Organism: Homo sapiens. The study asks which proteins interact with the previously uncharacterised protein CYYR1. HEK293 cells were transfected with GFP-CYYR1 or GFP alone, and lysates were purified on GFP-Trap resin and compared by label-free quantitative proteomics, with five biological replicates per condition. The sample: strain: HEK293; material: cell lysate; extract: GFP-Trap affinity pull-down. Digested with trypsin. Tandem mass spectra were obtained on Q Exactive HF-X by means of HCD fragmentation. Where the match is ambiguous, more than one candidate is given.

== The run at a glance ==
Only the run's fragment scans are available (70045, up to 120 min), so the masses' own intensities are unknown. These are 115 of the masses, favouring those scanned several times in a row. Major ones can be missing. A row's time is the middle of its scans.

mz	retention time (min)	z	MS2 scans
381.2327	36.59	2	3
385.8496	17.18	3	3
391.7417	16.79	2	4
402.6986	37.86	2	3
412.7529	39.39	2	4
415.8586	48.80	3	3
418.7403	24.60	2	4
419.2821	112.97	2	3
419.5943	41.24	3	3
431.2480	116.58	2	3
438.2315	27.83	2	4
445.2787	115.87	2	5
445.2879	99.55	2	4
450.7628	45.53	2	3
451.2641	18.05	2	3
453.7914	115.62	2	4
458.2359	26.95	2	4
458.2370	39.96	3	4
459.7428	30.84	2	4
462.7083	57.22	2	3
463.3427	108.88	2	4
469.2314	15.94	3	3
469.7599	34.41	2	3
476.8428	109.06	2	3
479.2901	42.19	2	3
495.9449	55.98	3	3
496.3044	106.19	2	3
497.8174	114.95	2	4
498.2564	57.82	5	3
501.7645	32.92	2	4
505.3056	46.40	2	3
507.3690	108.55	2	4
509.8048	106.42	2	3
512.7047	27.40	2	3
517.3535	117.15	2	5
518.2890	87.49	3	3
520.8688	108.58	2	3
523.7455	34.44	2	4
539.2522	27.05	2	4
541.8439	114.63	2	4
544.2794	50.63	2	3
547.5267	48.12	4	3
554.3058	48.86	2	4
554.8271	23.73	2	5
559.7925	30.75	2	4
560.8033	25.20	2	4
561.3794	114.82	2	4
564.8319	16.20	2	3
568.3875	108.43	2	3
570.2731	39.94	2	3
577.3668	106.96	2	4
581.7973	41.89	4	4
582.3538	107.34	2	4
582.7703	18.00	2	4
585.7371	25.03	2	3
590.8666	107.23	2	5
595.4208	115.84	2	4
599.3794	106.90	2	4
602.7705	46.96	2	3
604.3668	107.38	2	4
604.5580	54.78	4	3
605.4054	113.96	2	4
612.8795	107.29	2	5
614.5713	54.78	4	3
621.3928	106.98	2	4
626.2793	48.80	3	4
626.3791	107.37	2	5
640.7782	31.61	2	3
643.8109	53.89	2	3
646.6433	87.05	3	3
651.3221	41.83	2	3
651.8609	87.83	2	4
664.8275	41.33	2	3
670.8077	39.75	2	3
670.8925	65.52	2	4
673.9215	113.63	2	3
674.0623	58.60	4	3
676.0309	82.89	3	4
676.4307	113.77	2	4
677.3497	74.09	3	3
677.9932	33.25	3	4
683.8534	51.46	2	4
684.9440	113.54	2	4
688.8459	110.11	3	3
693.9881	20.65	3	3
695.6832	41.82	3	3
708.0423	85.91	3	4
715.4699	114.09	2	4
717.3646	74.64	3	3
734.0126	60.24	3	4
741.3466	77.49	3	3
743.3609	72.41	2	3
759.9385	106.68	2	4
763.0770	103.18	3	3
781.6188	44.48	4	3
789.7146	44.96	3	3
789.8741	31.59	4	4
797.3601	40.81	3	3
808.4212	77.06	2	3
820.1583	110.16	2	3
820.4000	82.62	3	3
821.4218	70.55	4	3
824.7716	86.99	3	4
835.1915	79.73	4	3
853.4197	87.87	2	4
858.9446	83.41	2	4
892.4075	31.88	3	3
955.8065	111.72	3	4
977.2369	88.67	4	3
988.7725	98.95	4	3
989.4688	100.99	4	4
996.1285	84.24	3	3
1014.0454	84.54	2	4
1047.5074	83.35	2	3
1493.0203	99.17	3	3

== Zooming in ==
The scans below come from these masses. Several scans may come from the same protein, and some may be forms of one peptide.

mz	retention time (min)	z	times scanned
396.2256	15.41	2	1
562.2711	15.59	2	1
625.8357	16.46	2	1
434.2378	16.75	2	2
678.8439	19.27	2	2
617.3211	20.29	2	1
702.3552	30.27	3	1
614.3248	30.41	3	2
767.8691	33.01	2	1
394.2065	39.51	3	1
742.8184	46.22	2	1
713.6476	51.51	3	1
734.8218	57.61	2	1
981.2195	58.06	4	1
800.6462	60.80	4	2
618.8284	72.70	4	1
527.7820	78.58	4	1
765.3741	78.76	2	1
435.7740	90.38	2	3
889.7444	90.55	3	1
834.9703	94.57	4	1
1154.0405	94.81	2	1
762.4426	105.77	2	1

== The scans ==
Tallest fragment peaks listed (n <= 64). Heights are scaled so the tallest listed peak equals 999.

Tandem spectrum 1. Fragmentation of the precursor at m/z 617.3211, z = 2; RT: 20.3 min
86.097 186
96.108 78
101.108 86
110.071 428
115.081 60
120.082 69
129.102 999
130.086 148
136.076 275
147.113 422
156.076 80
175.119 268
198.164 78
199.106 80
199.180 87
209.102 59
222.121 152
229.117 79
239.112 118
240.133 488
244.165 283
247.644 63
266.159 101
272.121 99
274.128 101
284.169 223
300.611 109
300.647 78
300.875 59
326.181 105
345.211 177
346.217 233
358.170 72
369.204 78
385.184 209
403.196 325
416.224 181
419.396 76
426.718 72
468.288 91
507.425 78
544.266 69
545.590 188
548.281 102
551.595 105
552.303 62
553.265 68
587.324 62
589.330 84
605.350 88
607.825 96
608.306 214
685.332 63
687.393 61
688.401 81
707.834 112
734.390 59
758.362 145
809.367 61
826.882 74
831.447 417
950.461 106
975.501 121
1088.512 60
Assignments:
m/z 147.113: y1+ +K
m/z 284.169: y2+ +H
m/z 468.288: y4+ +AI
m/z 605.350: y5+ +H
m/z 734.390: y6+ +E
m/z 831.447: y7+ +P
m/z 416.224: y7++
m/z 240.133: b2+ +[-17.0265]-QK
m/z 403.196: b3+ +Y
m/z 950.461: b8+
m/z 544.266: b9++ +H
m/z 129.102: y1-H2O+
m/z 130.086: y1-NH3+
m/z 266.159: y2-H2O+
m/z 222.121: b2-H2O+
m/z 385.184: b3-H2O+
m/z 608.306: precursor-H2O++
m/z 209.102: int(HA)
m/z 548.281: int(PEHAI)
m/z 86.097: Imm-L/I
m/z 101.108: Imm-K
m/z 110.071: Imm-H
m/z 136.076: Imm-Y
Proposed peptide: [-17.0265]-QKYPEHAIHK
Reliability: confident, 99%
From: DNA replication licensing factor MCM5 (MCM5, P33992)

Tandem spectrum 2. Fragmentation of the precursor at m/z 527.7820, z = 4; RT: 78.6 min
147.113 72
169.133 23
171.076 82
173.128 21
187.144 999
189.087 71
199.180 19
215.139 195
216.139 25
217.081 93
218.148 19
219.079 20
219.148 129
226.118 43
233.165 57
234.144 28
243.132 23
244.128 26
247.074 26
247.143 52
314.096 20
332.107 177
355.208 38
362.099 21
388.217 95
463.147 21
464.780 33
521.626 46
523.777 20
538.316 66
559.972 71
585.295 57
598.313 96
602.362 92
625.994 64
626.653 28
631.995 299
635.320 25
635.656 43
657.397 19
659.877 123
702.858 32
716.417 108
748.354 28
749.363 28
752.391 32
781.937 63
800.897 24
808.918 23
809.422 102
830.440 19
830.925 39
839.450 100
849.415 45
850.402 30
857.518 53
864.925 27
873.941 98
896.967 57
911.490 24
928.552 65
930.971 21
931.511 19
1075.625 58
Assignments:
m/z 147.113: y1+ +K
m/z 234.144: y2+ +S
m/z 388.217: y4+ +PG
m/z 657.397: y6+ +RI
m/z 857.518: y8+ +SI
m/z 928.552: y9+ +A
m/z 464.780: y9++
m/z 1075.625: y10+ +F
m/z 538.316: y10++
m/z 602.362: y11++ +K
m/z 659.877: y12++ +D
m/z 716.417: y13++ +L
m/z 781.937: y14++ +M
m/z 521.626: y14+++
m/z 839.450: y15++ +D
m/z 559.972: y15+++
m/z 896.967: y16++ +D
m/z 598.313: y16+++
m/z 631.995: y17+++ +T
m/z 215.139: b2+ +TL
m/z 830.440: y15-H2O++
m/z 187.144: a2+
m/z 189.087: int(TD-CO)
m/z 217.081: int(TD)
m/z 219.079: int(DM-CO)
m/z 244.128: int(DK)
m/z 247.074: int(DM)
m/z 314.096: int(TDD-H2O)
m/z 332.107: int(TDD)
m/z 362.099: int(DDM)
m/z 463.147: int(TDDM)
Proposed peptide: TLTDDMLDKFASIRIPGSK
Reliability: confident, 99%
From: Protein diaphanous homolog 3 (DIAPH3, Q9NSV4)

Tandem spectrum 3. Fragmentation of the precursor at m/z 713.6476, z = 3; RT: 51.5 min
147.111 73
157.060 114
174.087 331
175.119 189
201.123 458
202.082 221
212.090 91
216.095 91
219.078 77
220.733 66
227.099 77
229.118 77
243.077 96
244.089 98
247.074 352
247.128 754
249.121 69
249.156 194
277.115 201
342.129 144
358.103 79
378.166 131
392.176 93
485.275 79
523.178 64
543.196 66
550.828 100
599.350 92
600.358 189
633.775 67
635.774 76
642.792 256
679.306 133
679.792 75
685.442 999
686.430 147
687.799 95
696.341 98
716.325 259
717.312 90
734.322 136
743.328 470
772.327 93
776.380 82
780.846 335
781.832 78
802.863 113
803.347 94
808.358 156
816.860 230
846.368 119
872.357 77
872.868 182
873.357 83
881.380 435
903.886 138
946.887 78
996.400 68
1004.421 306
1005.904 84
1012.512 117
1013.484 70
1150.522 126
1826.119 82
Assignments:
m/z 247.128: y2+ +DI
m/z 378.166: y3+ +M
m/z 202.082: b2+ +NS
m/z 543.196: b5+ +PED
m/z 635.774: b12++
m/z 679.306: b13++ +S
m/z 743.328: b14++ +Q
m/z 816.860: b15++ +F
m/z 881.380: b16++ +E
m/z 946.887: b17++ +M
m/z 1004.421: b18++ +D
m/z 229.118: y2-H2O+
m/z 734.322: b14-H2O++
m/z 808.358: b15-NH3++
m/z 872.868: b16-NH3++
m/z 174.087: a2+
m/z 342.129: int(PED)
Proposed peptide: NSPEDKRAGGEESQFEMDI
Reliability: fairly confident, 90%
From: Eukaryotic translation initiation factor 4E-binding protein 1 (EIF4EBP1, Q13541)

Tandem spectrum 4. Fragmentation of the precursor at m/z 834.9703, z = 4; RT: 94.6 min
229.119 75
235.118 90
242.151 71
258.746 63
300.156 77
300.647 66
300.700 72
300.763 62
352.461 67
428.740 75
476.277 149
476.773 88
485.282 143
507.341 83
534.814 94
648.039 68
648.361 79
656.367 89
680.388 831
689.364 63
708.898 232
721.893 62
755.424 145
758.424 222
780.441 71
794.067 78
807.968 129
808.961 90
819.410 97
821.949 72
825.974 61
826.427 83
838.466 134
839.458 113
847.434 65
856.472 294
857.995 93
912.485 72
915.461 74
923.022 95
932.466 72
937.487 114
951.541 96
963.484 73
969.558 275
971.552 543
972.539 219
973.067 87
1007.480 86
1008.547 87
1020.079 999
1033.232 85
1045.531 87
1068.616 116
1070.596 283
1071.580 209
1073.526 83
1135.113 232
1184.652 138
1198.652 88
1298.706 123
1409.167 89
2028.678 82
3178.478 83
Assignments:
m/z 680.388: y12++
m/z 708.898: y13++ +G
m/z 758.424: y14++ +V
m/z 807.968: y15++ +V
m/z 923.022: y17++ +MV
m/z 971.552: y18++ +P
m/z 648.039: y18+++
m/z 1020.079: y19++ +P
m/z 1070.596: y20++ +T
m/z 1135.113: y21++ +E
m/z 1184.652: y22++ +V
m/z 656.367: b6+
m/z 755.424: b7+ +V
m/z 856.472: b8+ +T
m/z 428.740: b8++
m/z 969.558: b9+ +I
m/z 485.282: b9++
m/z 1068.616: b10+ +V
m/z 534.814: b10++
m/z 1298.706: b12+ +ET
m/z 838.466: b8-H2O+
m/z 839.458: b8-NH3+
m/z 951.541: b9-H2O+
m/z 476.277: b9-H2O++
m/z 476.773: b9-NH3++
m/z 229.119: int(EV)
m/z 300.156: int(VEA)
Proposed peptide: KEVVEAVTIVETPPMVVVGIVGYVETPRGLR
Reliability: fairly confident, 90%
From: Large ribosomal subunit protein uL3 (RPL3, P39023)

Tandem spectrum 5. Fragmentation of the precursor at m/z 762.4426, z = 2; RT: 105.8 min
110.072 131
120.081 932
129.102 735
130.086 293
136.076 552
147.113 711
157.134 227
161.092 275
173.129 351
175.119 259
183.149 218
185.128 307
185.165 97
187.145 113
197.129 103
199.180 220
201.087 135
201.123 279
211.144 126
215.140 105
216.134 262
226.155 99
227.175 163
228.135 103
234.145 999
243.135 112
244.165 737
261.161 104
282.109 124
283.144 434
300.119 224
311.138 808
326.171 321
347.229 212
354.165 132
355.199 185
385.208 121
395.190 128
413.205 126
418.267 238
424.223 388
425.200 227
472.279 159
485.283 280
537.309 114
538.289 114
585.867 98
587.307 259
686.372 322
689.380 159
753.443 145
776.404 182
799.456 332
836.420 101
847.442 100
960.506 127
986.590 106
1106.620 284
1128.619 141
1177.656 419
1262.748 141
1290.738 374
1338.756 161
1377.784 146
Assignments:
m/z 147.113: y1+ +K
m/z 234.145: y2+ +S
m/z 347.229: y3+ +L
m/z 418.267: y4+ +A
m/z 986.590: y9+
m/z 585.867: y11++ +AI
m/z 354.165: b3+ +[-17.0265]-QLE
m/z 425.200: b4+ +A
m/z 538.289: b5+ +I
m/z 1106.620: b10+
m/z 1177.656: b11+ +A
m/z 1290.738: b12+ +L
m/z 1377.784: b13+ +S
m/z 689.380: b13++
m/z 129.102: y1-H2O+
m/z 130.086: y1-NH3+
m/z 216.134: y2-H2O+
m/z 485.283: y9-NH3++
m/z 197.129: a2+
m/z 326.171: a3+
m/z 1262.748: a12+
m/z 753.443: precursor-H2O++
m/z 385.208: int(IAEA)
Proposed peptide: [-17.0265]-QLEAIVRIAEALSK
Reliability: confident, 99%
From: DNA replication licensing factor MCM5 (MCM5, P33992)
Probable second peptide in the scan: YFILPDSLPLDTLLVDVEPK, 3+, precursor 763.09. Ions: y2+ 244.165, b2+ 311.138, b3+ 424.223, y4+ 472.279, b4+ 537.309, y5+ 587.307, y6+ 686.372, y7+ 799.456, b7+ 836.420, y10+ 1128.619, y12+ 1338.756

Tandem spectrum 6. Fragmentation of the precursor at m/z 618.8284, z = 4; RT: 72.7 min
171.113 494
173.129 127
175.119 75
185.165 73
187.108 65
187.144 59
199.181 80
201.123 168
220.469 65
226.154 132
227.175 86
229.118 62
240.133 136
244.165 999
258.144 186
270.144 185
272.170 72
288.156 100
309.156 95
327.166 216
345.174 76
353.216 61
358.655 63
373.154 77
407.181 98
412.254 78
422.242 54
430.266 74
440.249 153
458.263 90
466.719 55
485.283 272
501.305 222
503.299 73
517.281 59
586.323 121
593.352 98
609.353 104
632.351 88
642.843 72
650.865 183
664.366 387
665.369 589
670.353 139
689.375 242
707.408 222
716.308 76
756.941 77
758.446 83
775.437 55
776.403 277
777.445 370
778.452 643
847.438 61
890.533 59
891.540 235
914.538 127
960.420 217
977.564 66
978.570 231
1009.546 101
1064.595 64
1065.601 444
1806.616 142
Assignments:
m/z 758.446: y6+
m/z 914.538: y8+ +GV
m/z 593.352: y11++ +ASL
m/z 650.865: y12++ +D
m/z 707.408: y13++ +L
m/z 756.941: y14++ +V
m/z 716.308: b6+
m/z 358.655: b6++
m/z 407.181: b7++ +P
m/z 960.420: b8+ +F
m/z 258.144: y2-H2O+
Proposed peptide: SMERDPPFVLDASLGVINRVEK
Reliability: fairly confident, 90%
From: Phosphatidylinositol-3,5-bisphosphate 3-phosphatase MTMR2 (MTMR2, Q13614)
Probable second peptide in the scan: GLSSLLYGSIPK, 2+, precursor 617.86. Ions: b2+ 171.113, y2+ 244.165, b4+ 345.174, b5+ 458.263, y5+ 501.305, y6+ 664.366, y7+ 777.445, y8+ 890.533, y9+ 977.564, y10+ 1064.595

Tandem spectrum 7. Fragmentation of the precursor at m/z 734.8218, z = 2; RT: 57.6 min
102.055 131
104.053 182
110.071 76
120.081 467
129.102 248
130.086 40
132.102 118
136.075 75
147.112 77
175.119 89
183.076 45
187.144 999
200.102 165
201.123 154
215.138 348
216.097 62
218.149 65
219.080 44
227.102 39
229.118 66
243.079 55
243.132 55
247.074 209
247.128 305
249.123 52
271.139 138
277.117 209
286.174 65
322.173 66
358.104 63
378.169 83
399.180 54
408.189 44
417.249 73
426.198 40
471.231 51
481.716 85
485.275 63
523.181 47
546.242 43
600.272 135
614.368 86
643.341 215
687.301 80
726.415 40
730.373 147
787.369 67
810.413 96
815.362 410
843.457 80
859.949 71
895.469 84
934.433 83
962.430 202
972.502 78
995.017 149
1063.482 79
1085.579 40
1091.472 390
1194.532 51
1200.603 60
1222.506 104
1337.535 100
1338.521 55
Relative to scan 3, this peptide measures about 670.29 Da lighter. Recurring here: that scan's y2+ and y3+. Moved by the same mass, divided by the ion's charge: scan 3's b14++ to 408.189 (b8++ here), b15++ to 481.716 (b9++ here), b16++ to 546.242 (b10++ here).
Assignments:
m/z 132.102: y1+ +I
m/z 247.128: y2+ +D
m/z 378.169: y3+ +M
m/z 471.231: b5+
m/z 600.272: b6+ +E
m/z 687.301: b7+ +S
m/z 815.362: b8+ +Q
m/z 408.189: b8++
m/z 962.430: b9+ +F
m/z 481.716: b9++
m/z 1091.472: b10+ +E
m/z 546.242: b10++
m/z 1222.506: b11+ +M
m/z 1337.535: b12+ +D
m/z 229.118: y2-H2O+
m/z 399.180: b8-H2O++
m/z 787.369: a8+
m/z 934.433: a9+
m/z 1063.482: a10+
m/z 523.181: int(FEMD)
m/z 102.055: Imm-E
m/z 104.053: Imm-M
m/z 120.081: Imm-F
Proposed peptide: RAGGEESQFEMDI
Reliability: confident, 99%
From: Eukaryotic translation initiation factor 4E-binding protein 1 (EIF4EBP1, Q13541)
Probable second peptide in the scan: TIAQAVYGAKDIELSPEAQAK, 3+, precursor 735.06. Ions: y1+ 147.112, b2+ 215.138, y2+ 218.149, b3+ 286.174, y6+ 643.341, y7+ 730.373, y8+ 843.457, y9+ 972.502, y10+ 1085.579, y11+ 1200.603

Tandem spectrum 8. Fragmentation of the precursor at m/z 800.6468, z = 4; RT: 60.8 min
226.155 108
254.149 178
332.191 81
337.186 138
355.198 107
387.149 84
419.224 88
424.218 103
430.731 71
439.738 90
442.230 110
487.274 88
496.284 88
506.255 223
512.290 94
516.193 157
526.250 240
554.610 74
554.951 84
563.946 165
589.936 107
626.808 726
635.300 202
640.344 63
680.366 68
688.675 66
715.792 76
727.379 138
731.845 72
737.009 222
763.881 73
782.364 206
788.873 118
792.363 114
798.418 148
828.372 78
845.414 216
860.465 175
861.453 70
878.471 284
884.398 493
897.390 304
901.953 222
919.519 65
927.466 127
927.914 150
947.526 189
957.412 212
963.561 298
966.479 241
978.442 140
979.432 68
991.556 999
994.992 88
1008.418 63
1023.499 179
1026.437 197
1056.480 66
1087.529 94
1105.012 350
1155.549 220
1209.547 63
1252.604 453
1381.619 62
Assignments:
m/z 512.290: y4+
m/z 640.344: y5+ +Q
m/z 727.379: y6+ +S
m/z 798.418: y7+ +A
m/z 927.466: y8+ +E
m/z 1155.549: y10+ +PM
m/z 1252.604: y11+ +P
m/z 626.808: y11++
m/z 792.363: y14++ +SDE
m/z 884.398: y16++ +PS
m/z 589.936: y16+++
m/z 927.914: y17++ +S
m/z 978.442: y18++ +T
m/z 1056.480: y20++ +GV
m/z 1105.012: y21++ +P
m/z 737.009: y21+++
m/z 680.366: b6+
m/z 878.471: b8+ +PT
m/z 439.738: b8++
m/z 991.556: b9+ +I
m/z 496.284: b9++
m/z 860.465: b8-H2O+
m/z 861.453: b8-NH3+
m/z 430.731: b8-H2O++
m/z 487.274: b9-H2O++
m/z 963.561: a9+
m/z 254.149: int(PGV)
m/z 355.198: int(PGVT)
m/z 387.149: int(PSSD)
m/z 442.230: int(PGVTS)
m/z 516.193: int(PSSDE)
Proposed peptide: TPPRDLPTIPGVTSPSSDEPPMEASQSHLR
Reliability: confident, 99%
From: Eukaryotic translation initiation factor 4E-binding protein 1 (EIF4EBP1, Q13541)

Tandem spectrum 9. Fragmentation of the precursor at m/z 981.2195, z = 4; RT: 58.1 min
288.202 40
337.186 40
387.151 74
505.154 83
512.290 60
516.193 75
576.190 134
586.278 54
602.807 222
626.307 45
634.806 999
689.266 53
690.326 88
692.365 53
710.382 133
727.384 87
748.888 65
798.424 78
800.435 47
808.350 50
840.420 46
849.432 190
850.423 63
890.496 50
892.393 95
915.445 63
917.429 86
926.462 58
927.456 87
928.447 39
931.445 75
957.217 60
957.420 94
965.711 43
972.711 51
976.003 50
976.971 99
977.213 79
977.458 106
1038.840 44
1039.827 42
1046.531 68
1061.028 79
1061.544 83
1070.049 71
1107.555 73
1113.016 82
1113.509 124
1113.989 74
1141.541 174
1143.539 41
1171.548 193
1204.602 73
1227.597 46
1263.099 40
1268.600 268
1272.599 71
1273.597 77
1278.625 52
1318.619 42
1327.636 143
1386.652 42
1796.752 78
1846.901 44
Relative to scan 8, this peptide measures about 722.29 Da heavier. The peaks in common include scan 8's y4+, y6+, y7+ and y8+.
Assignments:
m/z 288.202: y2+ +LR
m/z 512.290: y4+ +SH
m/z 727.384: y6+ +SQ
m/z 798.424: y7+ +A
m/z 927.456: y8+ +E
m/z 1171.548: y10+ +PM[+15.9949]
m/z 586.278: y10++
m/z 1268.600: y11+ +P
m/z 634.806: y11++
m/z 892.393: y16++
m/z 1113.016: y21++
m/z 1038.840: y29+++
m/z 808.350: b7+
m/z 1273.597: b11+
m/z 1386.652: b12+ +L
m/z 849.432: b15++ +PTI
m/z 926.462: b17++ +PG
m/z 976.003: b18++ +V
m/z 1070.049: b20++ +TS
m/z 1263.099: b24++
m/z 1327.636: b25++ +E
m/z 1107.555: y10-CH4SO+
m/z 1204.602: y11-CH4SO+
m/z 602.807: y11-CH4SO++
m/z 690.326: y12-H2O++
m/z 710.382: b7-H3PO4+
m/z 1141.541: b10-NH3+
m/z 800.435: b15-H3PO4++
m/z 840.420: b15-H2O++
m/z 1061.028: b20-H2O++
m/z 1061.544: b20-NH3++
m/z 1318.619: b25-H2O++
m/z 976.971: precursor-NH3++++
m/z 387.151: int(PSSD)
m/z 516.193: int(PSSDE)
m/z 1113.509: y21++ iso1
Proposed peptide: NS[+79.9663]PVTKTPPRDLPTIPGVTSPSSDEPPM[+15.9949]EASQSHLR
Reliability: leaning, 75%
Close rivals: NSPVTKT[+79.9663]PPRDLPTIPGVTSPSSDEPPM[+15.9949]EASQSHLR (doubtful, 10%); NSPVT[+79.9663]KTPPRDLPTIPGVTSPSSDEPPM[+15.9949]EASQSHLR (doubtful, 5%)
Too few site-determining ions to place the modification firmly.
From: Eukaryotic translation initiation factor 4E-binding protein 1 (EIF4EBP1, Q13541)

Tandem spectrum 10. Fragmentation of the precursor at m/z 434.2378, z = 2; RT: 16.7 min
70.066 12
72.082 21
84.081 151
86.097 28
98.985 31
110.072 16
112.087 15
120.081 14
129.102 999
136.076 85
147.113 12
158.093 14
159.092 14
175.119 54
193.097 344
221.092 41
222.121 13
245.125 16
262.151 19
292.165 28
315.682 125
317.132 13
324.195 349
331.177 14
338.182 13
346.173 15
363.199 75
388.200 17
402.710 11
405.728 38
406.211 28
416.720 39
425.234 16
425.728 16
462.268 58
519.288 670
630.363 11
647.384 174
Assignments:
m/z 175.119: y1+ +R
m/z 262.151: y2+ +S
m/z 363.199: y3+ +T
m/z 462.268: y4+ +V
m/z 519.288: y5+ +G
m/z 647.384: y6+ +K
m/z 324.195: y6++
m/z 405.728: y7++ +Y
m/z 221.092: b2+ +GY
m/z 406.211: b4+ +KG
m/z 158.093: y1-NH3+
m/z 245.125: y2-NH3+
m/z 346.173: y3-NH3+
m/z 630.363: y6-NH3+
m/z 315.682: y6-NH3++
m/z 331.177: b3-H2O+
m/z 388.200: b4-H2O+
m/z 193.097: a2+
m/z 425.234: precursor-H2O++
m/z 425.728: precursor-NH3++
m/z 292.165: int(YK)
m/z 72.082: Imm-V
m/z 84.081: Imm-K-NH3
m/z 112.087: Imm-R-NH3
m/z 136.076: Imm-Y
Proposed peptide: GYKGVTSR
Reliability: confident, 99%
From: Large ribosomal subunit protein uL3 (RPL3, P39023)

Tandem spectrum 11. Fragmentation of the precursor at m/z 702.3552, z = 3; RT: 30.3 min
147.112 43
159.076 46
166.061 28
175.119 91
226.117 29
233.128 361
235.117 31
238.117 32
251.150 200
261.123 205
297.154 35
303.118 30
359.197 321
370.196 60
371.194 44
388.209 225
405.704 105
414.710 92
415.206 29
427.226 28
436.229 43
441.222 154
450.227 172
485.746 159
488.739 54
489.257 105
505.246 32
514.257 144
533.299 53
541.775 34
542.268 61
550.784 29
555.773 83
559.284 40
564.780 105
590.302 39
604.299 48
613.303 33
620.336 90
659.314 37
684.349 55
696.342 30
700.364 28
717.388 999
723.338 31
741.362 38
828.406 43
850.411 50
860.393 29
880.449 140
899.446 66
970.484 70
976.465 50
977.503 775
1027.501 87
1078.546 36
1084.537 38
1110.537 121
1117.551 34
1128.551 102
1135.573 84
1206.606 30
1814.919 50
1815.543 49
Assignments:
m/z 175.119: y1+ +R
m/z 533.299: y5+
m/z 620.336: y6+ +S
m/z 717.388: y7+ +P
m/z 359.197: y7++
m/z 880.449: y8+ +Y
m/z 977.503: y9+ +P
m/z 489.257: y9++
m/z 1078.546: y10+ +T
m/z 1135.573: y11+ +G
m/z 1206.606: y12+ +A
m/z 251.150: b2+ +LH
m/z 388.209: b3+ +H
m/z 371.194: b7++
m/z 828.406: b8+ +S
m/z 414.710: b8++
m/z 899.446: b9+ +A
m/z 450.227: b9++
m/z 970.484: b10+ +A
m/z 485.746: b10++
m/z 1027.501: b11+ +G
m/z 514.257: b11++
m/z 1128.551: b12+ +T
m/z 564.780: b12++
m/z 613.303: b13++ +P
m/z 700.364: y7-NH3+
m/z 1117.551: y11-H2O+
m/z 559.284: y11-H2O++
m/z 370.196: b3-H2O+
m/z 405.704: b8-H2O++
m/z 441.222: b9-H2O++
m/z 505.246: b11-H2O++
m/z 1110.537: b12-H2O+
m/z 555.773: b12-H2O++
m/z 604.299: b13-H2O++
m/z 159.076: int(SA)
m/z 233.128: int(PY-CO)
m/z 235.117: int(HP)
m/z 261.123: int(PY)
m/z 297.154: int(PAQ)
Proposed peptide: LHHPAQGSAAGTPYPSSASLR
Reliability: confident, 99%
From: Protein diaphanous homolog 3 (DIAPH3, Q9NSV4)

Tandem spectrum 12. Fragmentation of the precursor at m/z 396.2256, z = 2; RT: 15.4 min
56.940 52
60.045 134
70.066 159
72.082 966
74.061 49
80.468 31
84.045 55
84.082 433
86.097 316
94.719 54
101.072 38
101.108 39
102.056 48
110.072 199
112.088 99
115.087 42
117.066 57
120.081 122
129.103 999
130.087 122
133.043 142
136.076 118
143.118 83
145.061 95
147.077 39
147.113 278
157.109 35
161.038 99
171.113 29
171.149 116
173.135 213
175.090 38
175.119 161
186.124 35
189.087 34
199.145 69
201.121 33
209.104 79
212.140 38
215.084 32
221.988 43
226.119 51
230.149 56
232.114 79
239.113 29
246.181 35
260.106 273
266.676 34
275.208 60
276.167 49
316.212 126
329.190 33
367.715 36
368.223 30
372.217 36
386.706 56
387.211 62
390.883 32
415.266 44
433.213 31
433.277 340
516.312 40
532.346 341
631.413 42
Assignments:
m/z 147.113: y1+ +K
m/z 275.208: y2+ +K
m/z 433.277: y4+ +GT
m/z 532.346: y5+ +V
m/z 266.676: y5++
m/z 631.413: y6+ +V
m/z 316.212: y6++
m/z 367.715: y7++ +C
m/z 161.038: b2+ +GC
m/z 260.106: b3+ +V
m/z 129.103: y1-H2O+
m/z 130.087: y1-NH3+
m/z 415.266: y4-H2O+
m/z 133.043: a2+
m/z 232.114: a3+
m/z 72.082: Imm-V
m/z 74.061: Imm-T
m/z 84.082: Imm-K-NH3
m/z 101.108: Imm-K
Proposed peptide: GCVVGTKK
Reliability: confident, 99%
From: Large ribosomal subunit protein uL3 (RPL3, P39023)

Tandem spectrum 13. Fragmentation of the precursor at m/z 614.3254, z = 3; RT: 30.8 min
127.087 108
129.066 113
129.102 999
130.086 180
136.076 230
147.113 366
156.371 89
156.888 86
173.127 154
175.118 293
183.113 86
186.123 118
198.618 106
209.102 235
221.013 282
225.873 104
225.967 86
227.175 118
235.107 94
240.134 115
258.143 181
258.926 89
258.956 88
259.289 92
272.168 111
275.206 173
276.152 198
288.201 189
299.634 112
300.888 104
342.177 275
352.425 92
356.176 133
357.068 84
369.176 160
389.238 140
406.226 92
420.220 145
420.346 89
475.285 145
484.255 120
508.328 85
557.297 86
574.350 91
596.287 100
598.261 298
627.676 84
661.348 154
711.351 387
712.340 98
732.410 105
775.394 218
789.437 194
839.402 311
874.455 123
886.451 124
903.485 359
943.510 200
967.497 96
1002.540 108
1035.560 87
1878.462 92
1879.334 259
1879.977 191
Assignments: no ion series assigned
Proposed peptide: unknown

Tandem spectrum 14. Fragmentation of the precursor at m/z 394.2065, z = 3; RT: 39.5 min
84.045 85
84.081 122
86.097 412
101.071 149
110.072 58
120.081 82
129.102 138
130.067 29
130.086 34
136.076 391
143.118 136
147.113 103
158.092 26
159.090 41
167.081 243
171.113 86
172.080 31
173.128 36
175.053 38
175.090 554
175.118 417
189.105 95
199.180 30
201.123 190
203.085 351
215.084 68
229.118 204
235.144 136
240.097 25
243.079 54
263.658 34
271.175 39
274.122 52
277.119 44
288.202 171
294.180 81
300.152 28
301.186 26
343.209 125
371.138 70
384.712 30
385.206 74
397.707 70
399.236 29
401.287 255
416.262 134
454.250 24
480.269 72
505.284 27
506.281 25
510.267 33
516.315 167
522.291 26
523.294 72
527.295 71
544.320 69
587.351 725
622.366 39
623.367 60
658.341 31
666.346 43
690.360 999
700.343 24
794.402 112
Assignments:
m/z 175.118: y1+ +R
m/z 343.209: y3+ +PA
m/z 480.269: y4+ +H
m/z 666.346: y5+ +W
m/z 794.402: y7+ +GA
m/z 397.707: y7++
m/z 454.250: y8++ +I
m/z 171.113: b2+ +VA
m/z 274.122: b3+ +C
m/z 158.092: y1-NH3+
m/z 143.118: a2+
m/z 86.097: Imm-L/I
m/z 110.072: Imm-H
m/z 159.090: Imm-W
Proposed peptide: VACIGAWHPAR
Reliability: confident, 99%
From: Large ribosomal subunit protein uL3 (RPL3, P39023) (or a close relative)

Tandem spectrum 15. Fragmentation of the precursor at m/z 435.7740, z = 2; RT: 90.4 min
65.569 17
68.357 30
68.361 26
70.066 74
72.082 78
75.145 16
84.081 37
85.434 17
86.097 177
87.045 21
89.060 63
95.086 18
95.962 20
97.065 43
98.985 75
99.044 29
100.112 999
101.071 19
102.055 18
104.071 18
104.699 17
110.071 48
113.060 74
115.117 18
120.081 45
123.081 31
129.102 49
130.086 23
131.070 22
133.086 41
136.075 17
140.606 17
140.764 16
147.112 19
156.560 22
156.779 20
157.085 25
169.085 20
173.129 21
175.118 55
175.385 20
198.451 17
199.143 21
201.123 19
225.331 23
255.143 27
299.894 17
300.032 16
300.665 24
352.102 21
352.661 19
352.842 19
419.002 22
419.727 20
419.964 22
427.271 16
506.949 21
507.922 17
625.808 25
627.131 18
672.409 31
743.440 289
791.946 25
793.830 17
Assignments: no ion series assigned
Proposed peptide: no reliable match

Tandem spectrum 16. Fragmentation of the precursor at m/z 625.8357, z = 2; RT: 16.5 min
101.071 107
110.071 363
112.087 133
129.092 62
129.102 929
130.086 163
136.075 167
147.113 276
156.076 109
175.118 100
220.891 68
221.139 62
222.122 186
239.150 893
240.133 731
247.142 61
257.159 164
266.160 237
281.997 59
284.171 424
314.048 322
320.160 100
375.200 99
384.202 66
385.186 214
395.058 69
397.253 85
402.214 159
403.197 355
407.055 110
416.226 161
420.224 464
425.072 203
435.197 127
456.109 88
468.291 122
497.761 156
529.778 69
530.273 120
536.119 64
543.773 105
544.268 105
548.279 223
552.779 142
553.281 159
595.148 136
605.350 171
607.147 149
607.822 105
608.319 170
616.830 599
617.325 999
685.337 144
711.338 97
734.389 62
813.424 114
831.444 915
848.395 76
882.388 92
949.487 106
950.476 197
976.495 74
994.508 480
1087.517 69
Relative to scan 1, this peptide measures about 17.03 Da heavier. Shared peaks include that scan's y1+, y2+, y4+, y5+, y6+, y7+ and y7++. Moved by the same mass, divided by the ion's charge: scan 1's b2+ to 257.159, b3+ to 420.224, b9++ to 552.779.
Assignments:
m/z 147.113: y1+ +K
m/z 284.171: y2+ +H
m/z 397.253: y3+ +I
m/z 468.291: y4+ +A
m/z 605.350: y5+ +H
m/z 734.389: y6+ +E
m/z 831.444: y7+ +P
m/z 416.226: y7++
m/z 994.508: y8+ +Y
m/z 497.761: y8++
m/z 257.159: b2+ +QK
m/z 420.224: b3+ +Y
m/z 552.779: b9++
m/z 129.102: y1-H2O+
m/z 130.086: y1-NH3+
m/z 266.160: y2-H2O+
m/z 813.424: y7-H2O+
m/z 976.495: y8-H2O+
m/z 239.150: b2-H2O+
m/z 240.133: b2-NH3+
m/z 402.214: b3-H2O+
m/z 403.197: b3-NH3+
m/z 949.487: b8-H2O+
m/z 950.476: b8-NH3+
m/z 1087.517: b9-NH3+
m/z 543.773: b9-H2O++
m/z 544.268: b9-NH3++
m/z 101.071: a1+
m/z 616.830: precursor-H2O++
m/z 617.325: precursor-NH3++
m/z 435.197: int(PEHA)
m/z 548.279: int(PEHAI)
m/z 685.337: int(PEHAIH)
m/z 110.071: Imm-H
m/z 136.075: Imm-Y
m/z 553.281: b9++ iso1
Proposed peptide: QKYPEHAIHK
Reliability: confident, 99%
From: DNA replication licensing factor MCM5 (MCM5, P33992)

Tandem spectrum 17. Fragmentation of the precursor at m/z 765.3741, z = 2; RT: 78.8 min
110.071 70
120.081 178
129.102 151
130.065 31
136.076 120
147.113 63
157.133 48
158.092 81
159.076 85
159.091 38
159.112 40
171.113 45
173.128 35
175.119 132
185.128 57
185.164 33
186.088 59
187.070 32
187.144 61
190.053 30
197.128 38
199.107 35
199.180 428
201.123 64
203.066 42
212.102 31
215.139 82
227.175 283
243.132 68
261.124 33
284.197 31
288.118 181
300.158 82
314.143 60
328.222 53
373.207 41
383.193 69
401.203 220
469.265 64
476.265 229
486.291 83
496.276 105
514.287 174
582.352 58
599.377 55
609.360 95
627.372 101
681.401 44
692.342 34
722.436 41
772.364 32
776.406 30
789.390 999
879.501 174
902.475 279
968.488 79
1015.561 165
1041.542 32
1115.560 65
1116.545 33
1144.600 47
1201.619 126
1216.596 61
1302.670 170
Assignments:
m/z 147.113: y1+ +K
m/z 968.488: y9+
m/z 1115.560: y10+ +F
m/z 1216.596: y11+ +T
m/z 186.088: b2+ +NA
m/z 314.143: b3+ +Q
m/z 129.102: y1-H2O+
m/z 158.092: a2+
m/z 120.081: Imm-F
Proposed peptide: NAQTFGFNLSSLCK
Reliability: fairly confident, 90%
From: Protein diaphanous homolog 3 (DIAPH3, Q9NSV4)
Probable second peptide in the scan: LLTGELLPTDGMIR, 2+, precursor 764.92. Ions: y1+ 175.119, b2+ 227.175, b3+ 328.222, y4+ 476.265, b5+ 514.287, b6+ 627.372, y6+ 692.342, y7+ 789.390, y8+ 902.475, y9+ 1015.561, y10+ 1144.600, y11+ 1201.619, y12+ 1302.670

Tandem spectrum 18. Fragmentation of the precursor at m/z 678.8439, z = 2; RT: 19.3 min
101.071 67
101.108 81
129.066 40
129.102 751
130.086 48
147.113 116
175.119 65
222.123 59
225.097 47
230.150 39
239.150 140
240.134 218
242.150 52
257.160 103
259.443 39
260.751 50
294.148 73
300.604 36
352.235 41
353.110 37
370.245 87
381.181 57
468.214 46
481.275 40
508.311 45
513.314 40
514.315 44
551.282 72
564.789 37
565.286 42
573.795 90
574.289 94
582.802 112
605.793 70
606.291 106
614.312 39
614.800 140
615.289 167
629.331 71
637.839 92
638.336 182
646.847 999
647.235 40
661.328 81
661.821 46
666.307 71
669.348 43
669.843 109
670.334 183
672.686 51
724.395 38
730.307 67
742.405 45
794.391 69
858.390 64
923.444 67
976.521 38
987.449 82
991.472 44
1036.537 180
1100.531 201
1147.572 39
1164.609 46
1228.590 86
Assignments:
m/z 147.113: y1+ +K
m/z 294.148: y2+ +M[+15.9949]
m/z 381.181: y3+ +S
m/z 468.214: y4+ +S
m/z 615.289: y5+ +F
m/z 730.307: y6+ +D
m/z 987.449: y8+ +EK
m/z 1100.531: y9+ +L
m/z 1228.590: y10+ +Q
m/z 614.800: y10++
m/z 257.160: b2+ +KQ
m/z 370.245: b3+ +L
m/z 742.405: b6+ +EKD
m/z 976.521: b8+ +FS
m/z 605.793: b10++ +SM[+15.9949]
m/z 129.102: y1-H2O+
m/z 130.086: y1-NH3+
m/z 230.150: y2-CH4SO+
m/z 551.282: y5-CH4SO+
m/z 666.307: y6-CH4SO+
m/z 923.444: y8-CH4SO+
m/z 1036.537: y9-CH4SO+
m/z 582.802: y10-CH4SO++
m/z 606.291: y10-NH3++
m/z 239.150: b2-H2O+
m/z 240.134: b2-NH3+
m/z 352.235: b3-H2O+
m/z 481.275: b4-H2O+
m/z 724.395: b6-H2O+
m/z 101.108: a1+
m/z 646.847: precursor-CH4SO++
m/z 669.843: precursor-H2O++
m/z 670.334: precursor-NH3++
m/z 101.071: Imm-Q
Proposed peptide: KQLEKDFSSM[+15.9949]K
Reliability: confident, 99%
From: Large ribosomal subunit protein uL3 (RPL3, P39023)

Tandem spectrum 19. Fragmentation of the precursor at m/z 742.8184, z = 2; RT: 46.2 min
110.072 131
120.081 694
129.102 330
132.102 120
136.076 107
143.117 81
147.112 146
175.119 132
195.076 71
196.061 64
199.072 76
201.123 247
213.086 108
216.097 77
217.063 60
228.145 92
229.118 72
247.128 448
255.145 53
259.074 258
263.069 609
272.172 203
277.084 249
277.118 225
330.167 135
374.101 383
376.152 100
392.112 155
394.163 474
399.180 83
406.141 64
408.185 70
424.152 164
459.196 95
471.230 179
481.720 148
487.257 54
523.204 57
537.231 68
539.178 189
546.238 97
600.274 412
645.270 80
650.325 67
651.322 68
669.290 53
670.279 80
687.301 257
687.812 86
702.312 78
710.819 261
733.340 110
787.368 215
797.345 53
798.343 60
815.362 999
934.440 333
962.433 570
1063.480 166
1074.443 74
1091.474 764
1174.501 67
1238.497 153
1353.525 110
Relative to scan 7, this peptide measures about 15.99 Da heavier. Shared peaks include scan 7's b8+, b8++, b9+, b9++, b10+, b10++, y1+ and y2+. Moved by the same mass: that scan's b11+ to 1238.497, b12+ to 1353.525, y3+ to 394.163.
Assignments:
m/z 132.102: y1+ +I
m/z 247.128: y2+ +D
m/z 394.163: y3+ +M[+15.9949]
m/z 523.204: y4+ +E
m/z 670.279: y5+ +F
m/z 798.343: y6+ +Q
m/z 228.145: b2+ +RA
m/z 471.230: b5+ +GGE
m/z 600.274: b6+ +E
m/z 687.301: b7+ +S
m/z 815.362: b8+ +Q
m/z 408.185: b8++
m/z 962.433: b9+ +F
m/z 481.720: b9++
m/z 1091.474: b10+ +E
m/z 546.238: b10++
m/z 1238.497: b11+ +M[+15.9949]
m/z 1353.525: b12+ +D
m/z 229.118: y2-H2O+
m/z 330.167: y3-CH4SO+
m/z 376.152: y3-H2O+
m/z 669.290: b7-H2O+
m/z 797.345: b8-H2O+
m/z 399.180: b8-H2O++
m/z 1074.443: b10-NH3+
m/z 537.231: b10-H2O++
m/z 787.368: a8+
m/z 934.440: a9+
m/z 1063.480: a10+
m/z 710.819: precursor-CH4SO++
m/z 216.097: int(SQ)
m/z 259.074: int(EM[+15.9949]-H2O)
m/z 263.069: int(M[+15.9949]D)
m/z 277.084: int(EM[+15.9949])
m/z 277.118: int(FE)
m/z 374.101: int(EM[+15.9949]D-H2O)
m/z 392.112: int(EM[+15.9949]D)
m/z 406.141: int(FEM[+15.9949]-H2O)
m/z 424.152: int(FEM[+15.9949])
m/z 539.178: int(FEM[+15.9949]D)
m/z 120.081: Imm-F
Proposed peptide: RAGGEESQFEM[+15.9949]DI
Reliability: confident, 99%
From: Eukaryotic translation initiation factor 4E-binding protein 1 (EIF4EBP1, Q13541)

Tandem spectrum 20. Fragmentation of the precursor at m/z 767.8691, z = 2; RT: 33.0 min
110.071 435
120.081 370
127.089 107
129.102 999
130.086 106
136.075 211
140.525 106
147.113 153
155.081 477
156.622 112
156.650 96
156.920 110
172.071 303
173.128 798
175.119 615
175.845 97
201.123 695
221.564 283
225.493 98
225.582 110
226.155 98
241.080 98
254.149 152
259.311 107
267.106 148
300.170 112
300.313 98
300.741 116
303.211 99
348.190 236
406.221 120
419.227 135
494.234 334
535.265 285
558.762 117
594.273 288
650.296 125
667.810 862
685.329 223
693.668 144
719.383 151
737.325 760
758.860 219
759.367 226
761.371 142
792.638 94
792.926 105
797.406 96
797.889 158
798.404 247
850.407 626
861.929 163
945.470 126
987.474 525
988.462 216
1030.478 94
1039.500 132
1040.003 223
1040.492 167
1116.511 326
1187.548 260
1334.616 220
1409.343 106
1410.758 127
Assignments:
m/z 175.119: y1+ +R
m/z 303.211: y2+ +K
m/z 406.221: y3+ +C
m/z 535.265: y4+ +E
m/z 650.296: y5+ +D
m/z 737.325: y6+ +S
m/z 850.407: y7+ +I
m/z 987.474: y8+ +H
m/z 494.234: y8++
m/z 1116.511: y9+ +E
m/z 558.762: y9++
m/z 1187.548: y10+ +A
m/z 594.273: y10++
m/z 1334.616: y11+ +F
m/z 667.810: y11++
m/z 201.123: b2+ +TV
m/z 348.190: b3+ +F
m/z 419.227: b4+ +A
m/z 685.329: b6+ +EH
m/z 798.404: b7+ +I
m/z 173.128: a2+
m/z 758.860: precursor-H2O++
m/z 759.367: precursor-NH3++
m/z 267.106: int(EH)
m/z 110.071: Imm-H
m/z 120.081: Imm-F
Proposed peptide: TVFAEHISDECKR
Reliability: confident, 99%
From: Large ribosomal subunit protein uL3 (RPL3, P39023)

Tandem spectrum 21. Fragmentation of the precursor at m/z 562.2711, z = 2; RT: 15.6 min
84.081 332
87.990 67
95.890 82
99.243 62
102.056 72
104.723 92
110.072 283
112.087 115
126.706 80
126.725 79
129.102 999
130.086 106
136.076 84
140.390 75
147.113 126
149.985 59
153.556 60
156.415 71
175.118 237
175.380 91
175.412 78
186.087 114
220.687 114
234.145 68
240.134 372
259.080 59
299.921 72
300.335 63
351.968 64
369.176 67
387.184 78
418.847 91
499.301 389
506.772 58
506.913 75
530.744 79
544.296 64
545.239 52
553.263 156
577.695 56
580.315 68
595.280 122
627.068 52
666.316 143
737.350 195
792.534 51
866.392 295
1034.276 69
Assignments: no ion series assigned
Proposed peptide: none found

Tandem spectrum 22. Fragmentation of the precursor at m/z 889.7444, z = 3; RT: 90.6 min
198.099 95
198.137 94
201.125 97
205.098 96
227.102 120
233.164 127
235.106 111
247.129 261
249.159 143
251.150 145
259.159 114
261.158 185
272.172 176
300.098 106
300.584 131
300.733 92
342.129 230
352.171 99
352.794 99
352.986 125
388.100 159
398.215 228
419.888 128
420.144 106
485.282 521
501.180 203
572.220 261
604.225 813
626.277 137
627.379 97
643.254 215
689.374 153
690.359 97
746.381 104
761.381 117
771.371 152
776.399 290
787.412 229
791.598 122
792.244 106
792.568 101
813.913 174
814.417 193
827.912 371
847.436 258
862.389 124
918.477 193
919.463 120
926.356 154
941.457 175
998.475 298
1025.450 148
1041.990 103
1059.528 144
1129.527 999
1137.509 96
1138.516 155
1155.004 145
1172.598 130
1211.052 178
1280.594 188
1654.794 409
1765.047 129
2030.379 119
Assignments:
m/z 247.129: y2+ +ID
m/z 205.098: b2+ +FG
m/z 771.371: b13++
m/z 827.912: b14++ +I
m/z 998.475: b17++ +PED
m/z 1129.527: b19++ +FD
m/z 1211.052: b20++ +Y
m/z 342.129: int(PED)
m/z 604.225: int(PEDFD)
Proposed peptide: FGFEENKIDRTFGIPEDFDYID
Reliability: fairly confident, 90%
From: Meiotic nuclear division protein 1 homolog (MND1, Q9BWT6)

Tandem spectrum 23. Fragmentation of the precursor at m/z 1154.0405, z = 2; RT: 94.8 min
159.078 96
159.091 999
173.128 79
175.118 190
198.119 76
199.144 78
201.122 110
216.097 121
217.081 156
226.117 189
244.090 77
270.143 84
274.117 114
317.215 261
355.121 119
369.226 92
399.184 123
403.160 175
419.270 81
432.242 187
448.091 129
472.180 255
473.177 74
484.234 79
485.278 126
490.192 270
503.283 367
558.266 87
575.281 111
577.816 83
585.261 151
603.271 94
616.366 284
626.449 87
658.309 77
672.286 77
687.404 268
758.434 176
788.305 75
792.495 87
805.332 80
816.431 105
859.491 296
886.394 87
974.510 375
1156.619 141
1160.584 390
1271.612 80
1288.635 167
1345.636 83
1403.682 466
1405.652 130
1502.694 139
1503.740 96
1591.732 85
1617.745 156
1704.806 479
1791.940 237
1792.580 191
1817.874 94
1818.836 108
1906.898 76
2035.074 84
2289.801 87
Assignments:
m/z 317.215: y3+ +GIK
m/z 432.242: y4+ +D
m/z 503.283: y5+ +A
m/z 616.366: y6+ +L
m/z 687.404: y7+ +A
m/z 758.434: y8+ +A
m/z 859.491: y9+ +T
m/z 974.510: y10+ +D
m/z 1160.584: y11+ +W
m/z 1288.635: y12+ +Q
m/z 1403.682: y13+ +D
m/z 1617.745: y15+ +DV
m/z 1704.806: y16+ +S
m/z 1817.874: y17+ +L
m/z 217.081: b2+ +TD
m/z 403.160: b3+ +W
m/z 490.192: b4+ +S
m/z 603.271: b5+ +L
m/z 805.332: b7+ +SD
m/z 485.278: y5-H2O+
m/z 1271.612: y12-NH3+
m/z 472.180: b4-H2O+
m/z 585.261: b5-H2O+
m/z 672.286: b6-H2O+
m/z 886.394: b8-H2O+
m/z 575.281: a5+
m/z 173.128: int(SL-CO)
m/z 201.122: int(SL)
m/z 216.097: int(DQ-CO)
m/z 244.090: int(DQ)
m/z 274.117: int(WS)
m/z 159.091: Imm-W
Proposed peptide: TDWSLSDVDQWDTAALADGIK
Reliability: confident, 99%
From: Phosphatidylinositol 3-kinase regulatory subunit beta (PIK3R2, O00459)

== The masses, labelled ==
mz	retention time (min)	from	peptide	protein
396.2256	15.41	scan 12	GCVVGTKK	RPL3
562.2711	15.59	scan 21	unassigned	-
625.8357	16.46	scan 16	QKYPEHAIHK	MCM5
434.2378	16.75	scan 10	GYKGVTSR	RPL3
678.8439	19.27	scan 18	KQLEKDFSSM[+15.9949]K	RPL3
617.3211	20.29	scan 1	[-17.0265]-QKYPEHAIHK	MCM5
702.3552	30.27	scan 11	LHHPAQGSAAGTPYPSSASLR	DIAPH3
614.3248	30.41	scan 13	unassigned	-
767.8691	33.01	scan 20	TVFAEHISDECKR	RPL3
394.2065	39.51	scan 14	VACIGAWHPAR	RPL3 (or a close relative)
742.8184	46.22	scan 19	RAGGEESQFEM[+15.9949]DI	EIF4EBP1
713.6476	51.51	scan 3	NSPEDKRAGGEESQFEMDI	EIF4EBP1
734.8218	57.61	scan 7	RAGGEESQFEMDI	EIF4EBP1
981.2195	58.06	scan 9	NS[+79.9663]PVTKTPPRDLPTIPGVTSPSSDEPPM[+15.9949]EASQSHLR (site uncertain)	EIF4EBP1
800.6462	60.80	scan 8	TPPRDLPTIPGVTSPSSDEPPMEASQSHLR	EIF4EBP1
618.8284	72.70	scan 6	SMERDPPFVLDASLGVINRVEK	MTMR2
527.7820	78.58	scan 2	TLTDDMLDKFASIRIPGSK	DIAPH3
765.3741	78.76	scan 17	NAQTFGFNLSSLCK	DIAPH3
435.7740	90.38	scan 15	unassigned	-
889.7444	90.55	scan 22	FGFEENKIDRTFGIPEDFDYID	MND1
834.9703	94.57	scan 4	KEVVEAVTIVETPPMVVVGIVGYVETPRGLR	RPL3
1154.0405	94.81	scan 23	TDWSLSDVDQWDTAALADGIK	PIK3R2
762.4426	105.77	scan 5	[-17.0265]-QLEAIVRIAEALSK	MCM5

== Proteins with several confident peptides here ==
- Scans 1, 5 and 16: 2 peptides of DNA replication licensing factor MCM5 (MCM5, P33992). These scans cover residues 612-625 and 701-710 of its 734 residues.
- Scans 2, 11 and 17: 3 peptides of Protein diaphanous homolog 3 (DIAPH3, Q9NSV4). These scans cover residues 8-28, 66-84 and 856-869 of its 1193 residues.
- Scans 3, 7, 8, 9 and 19: 4 peptides of Eukaryotic translation initiation factor 4E-binding protein 1 (EIF4EBP1, Q13541). These scans cover residues 64-118 of its 118 residues.
- Scans 4, 10, 12, 14, 18 and 20: 6 peptides of Large ribosomal subunit protein uL3 (RPL3, P39023). These scans cover residues 70-100, 104-116, 144-154, 227-234, 251-261 and 335-342 of its 403 residues. 1 of the peptides could also come from a close relative.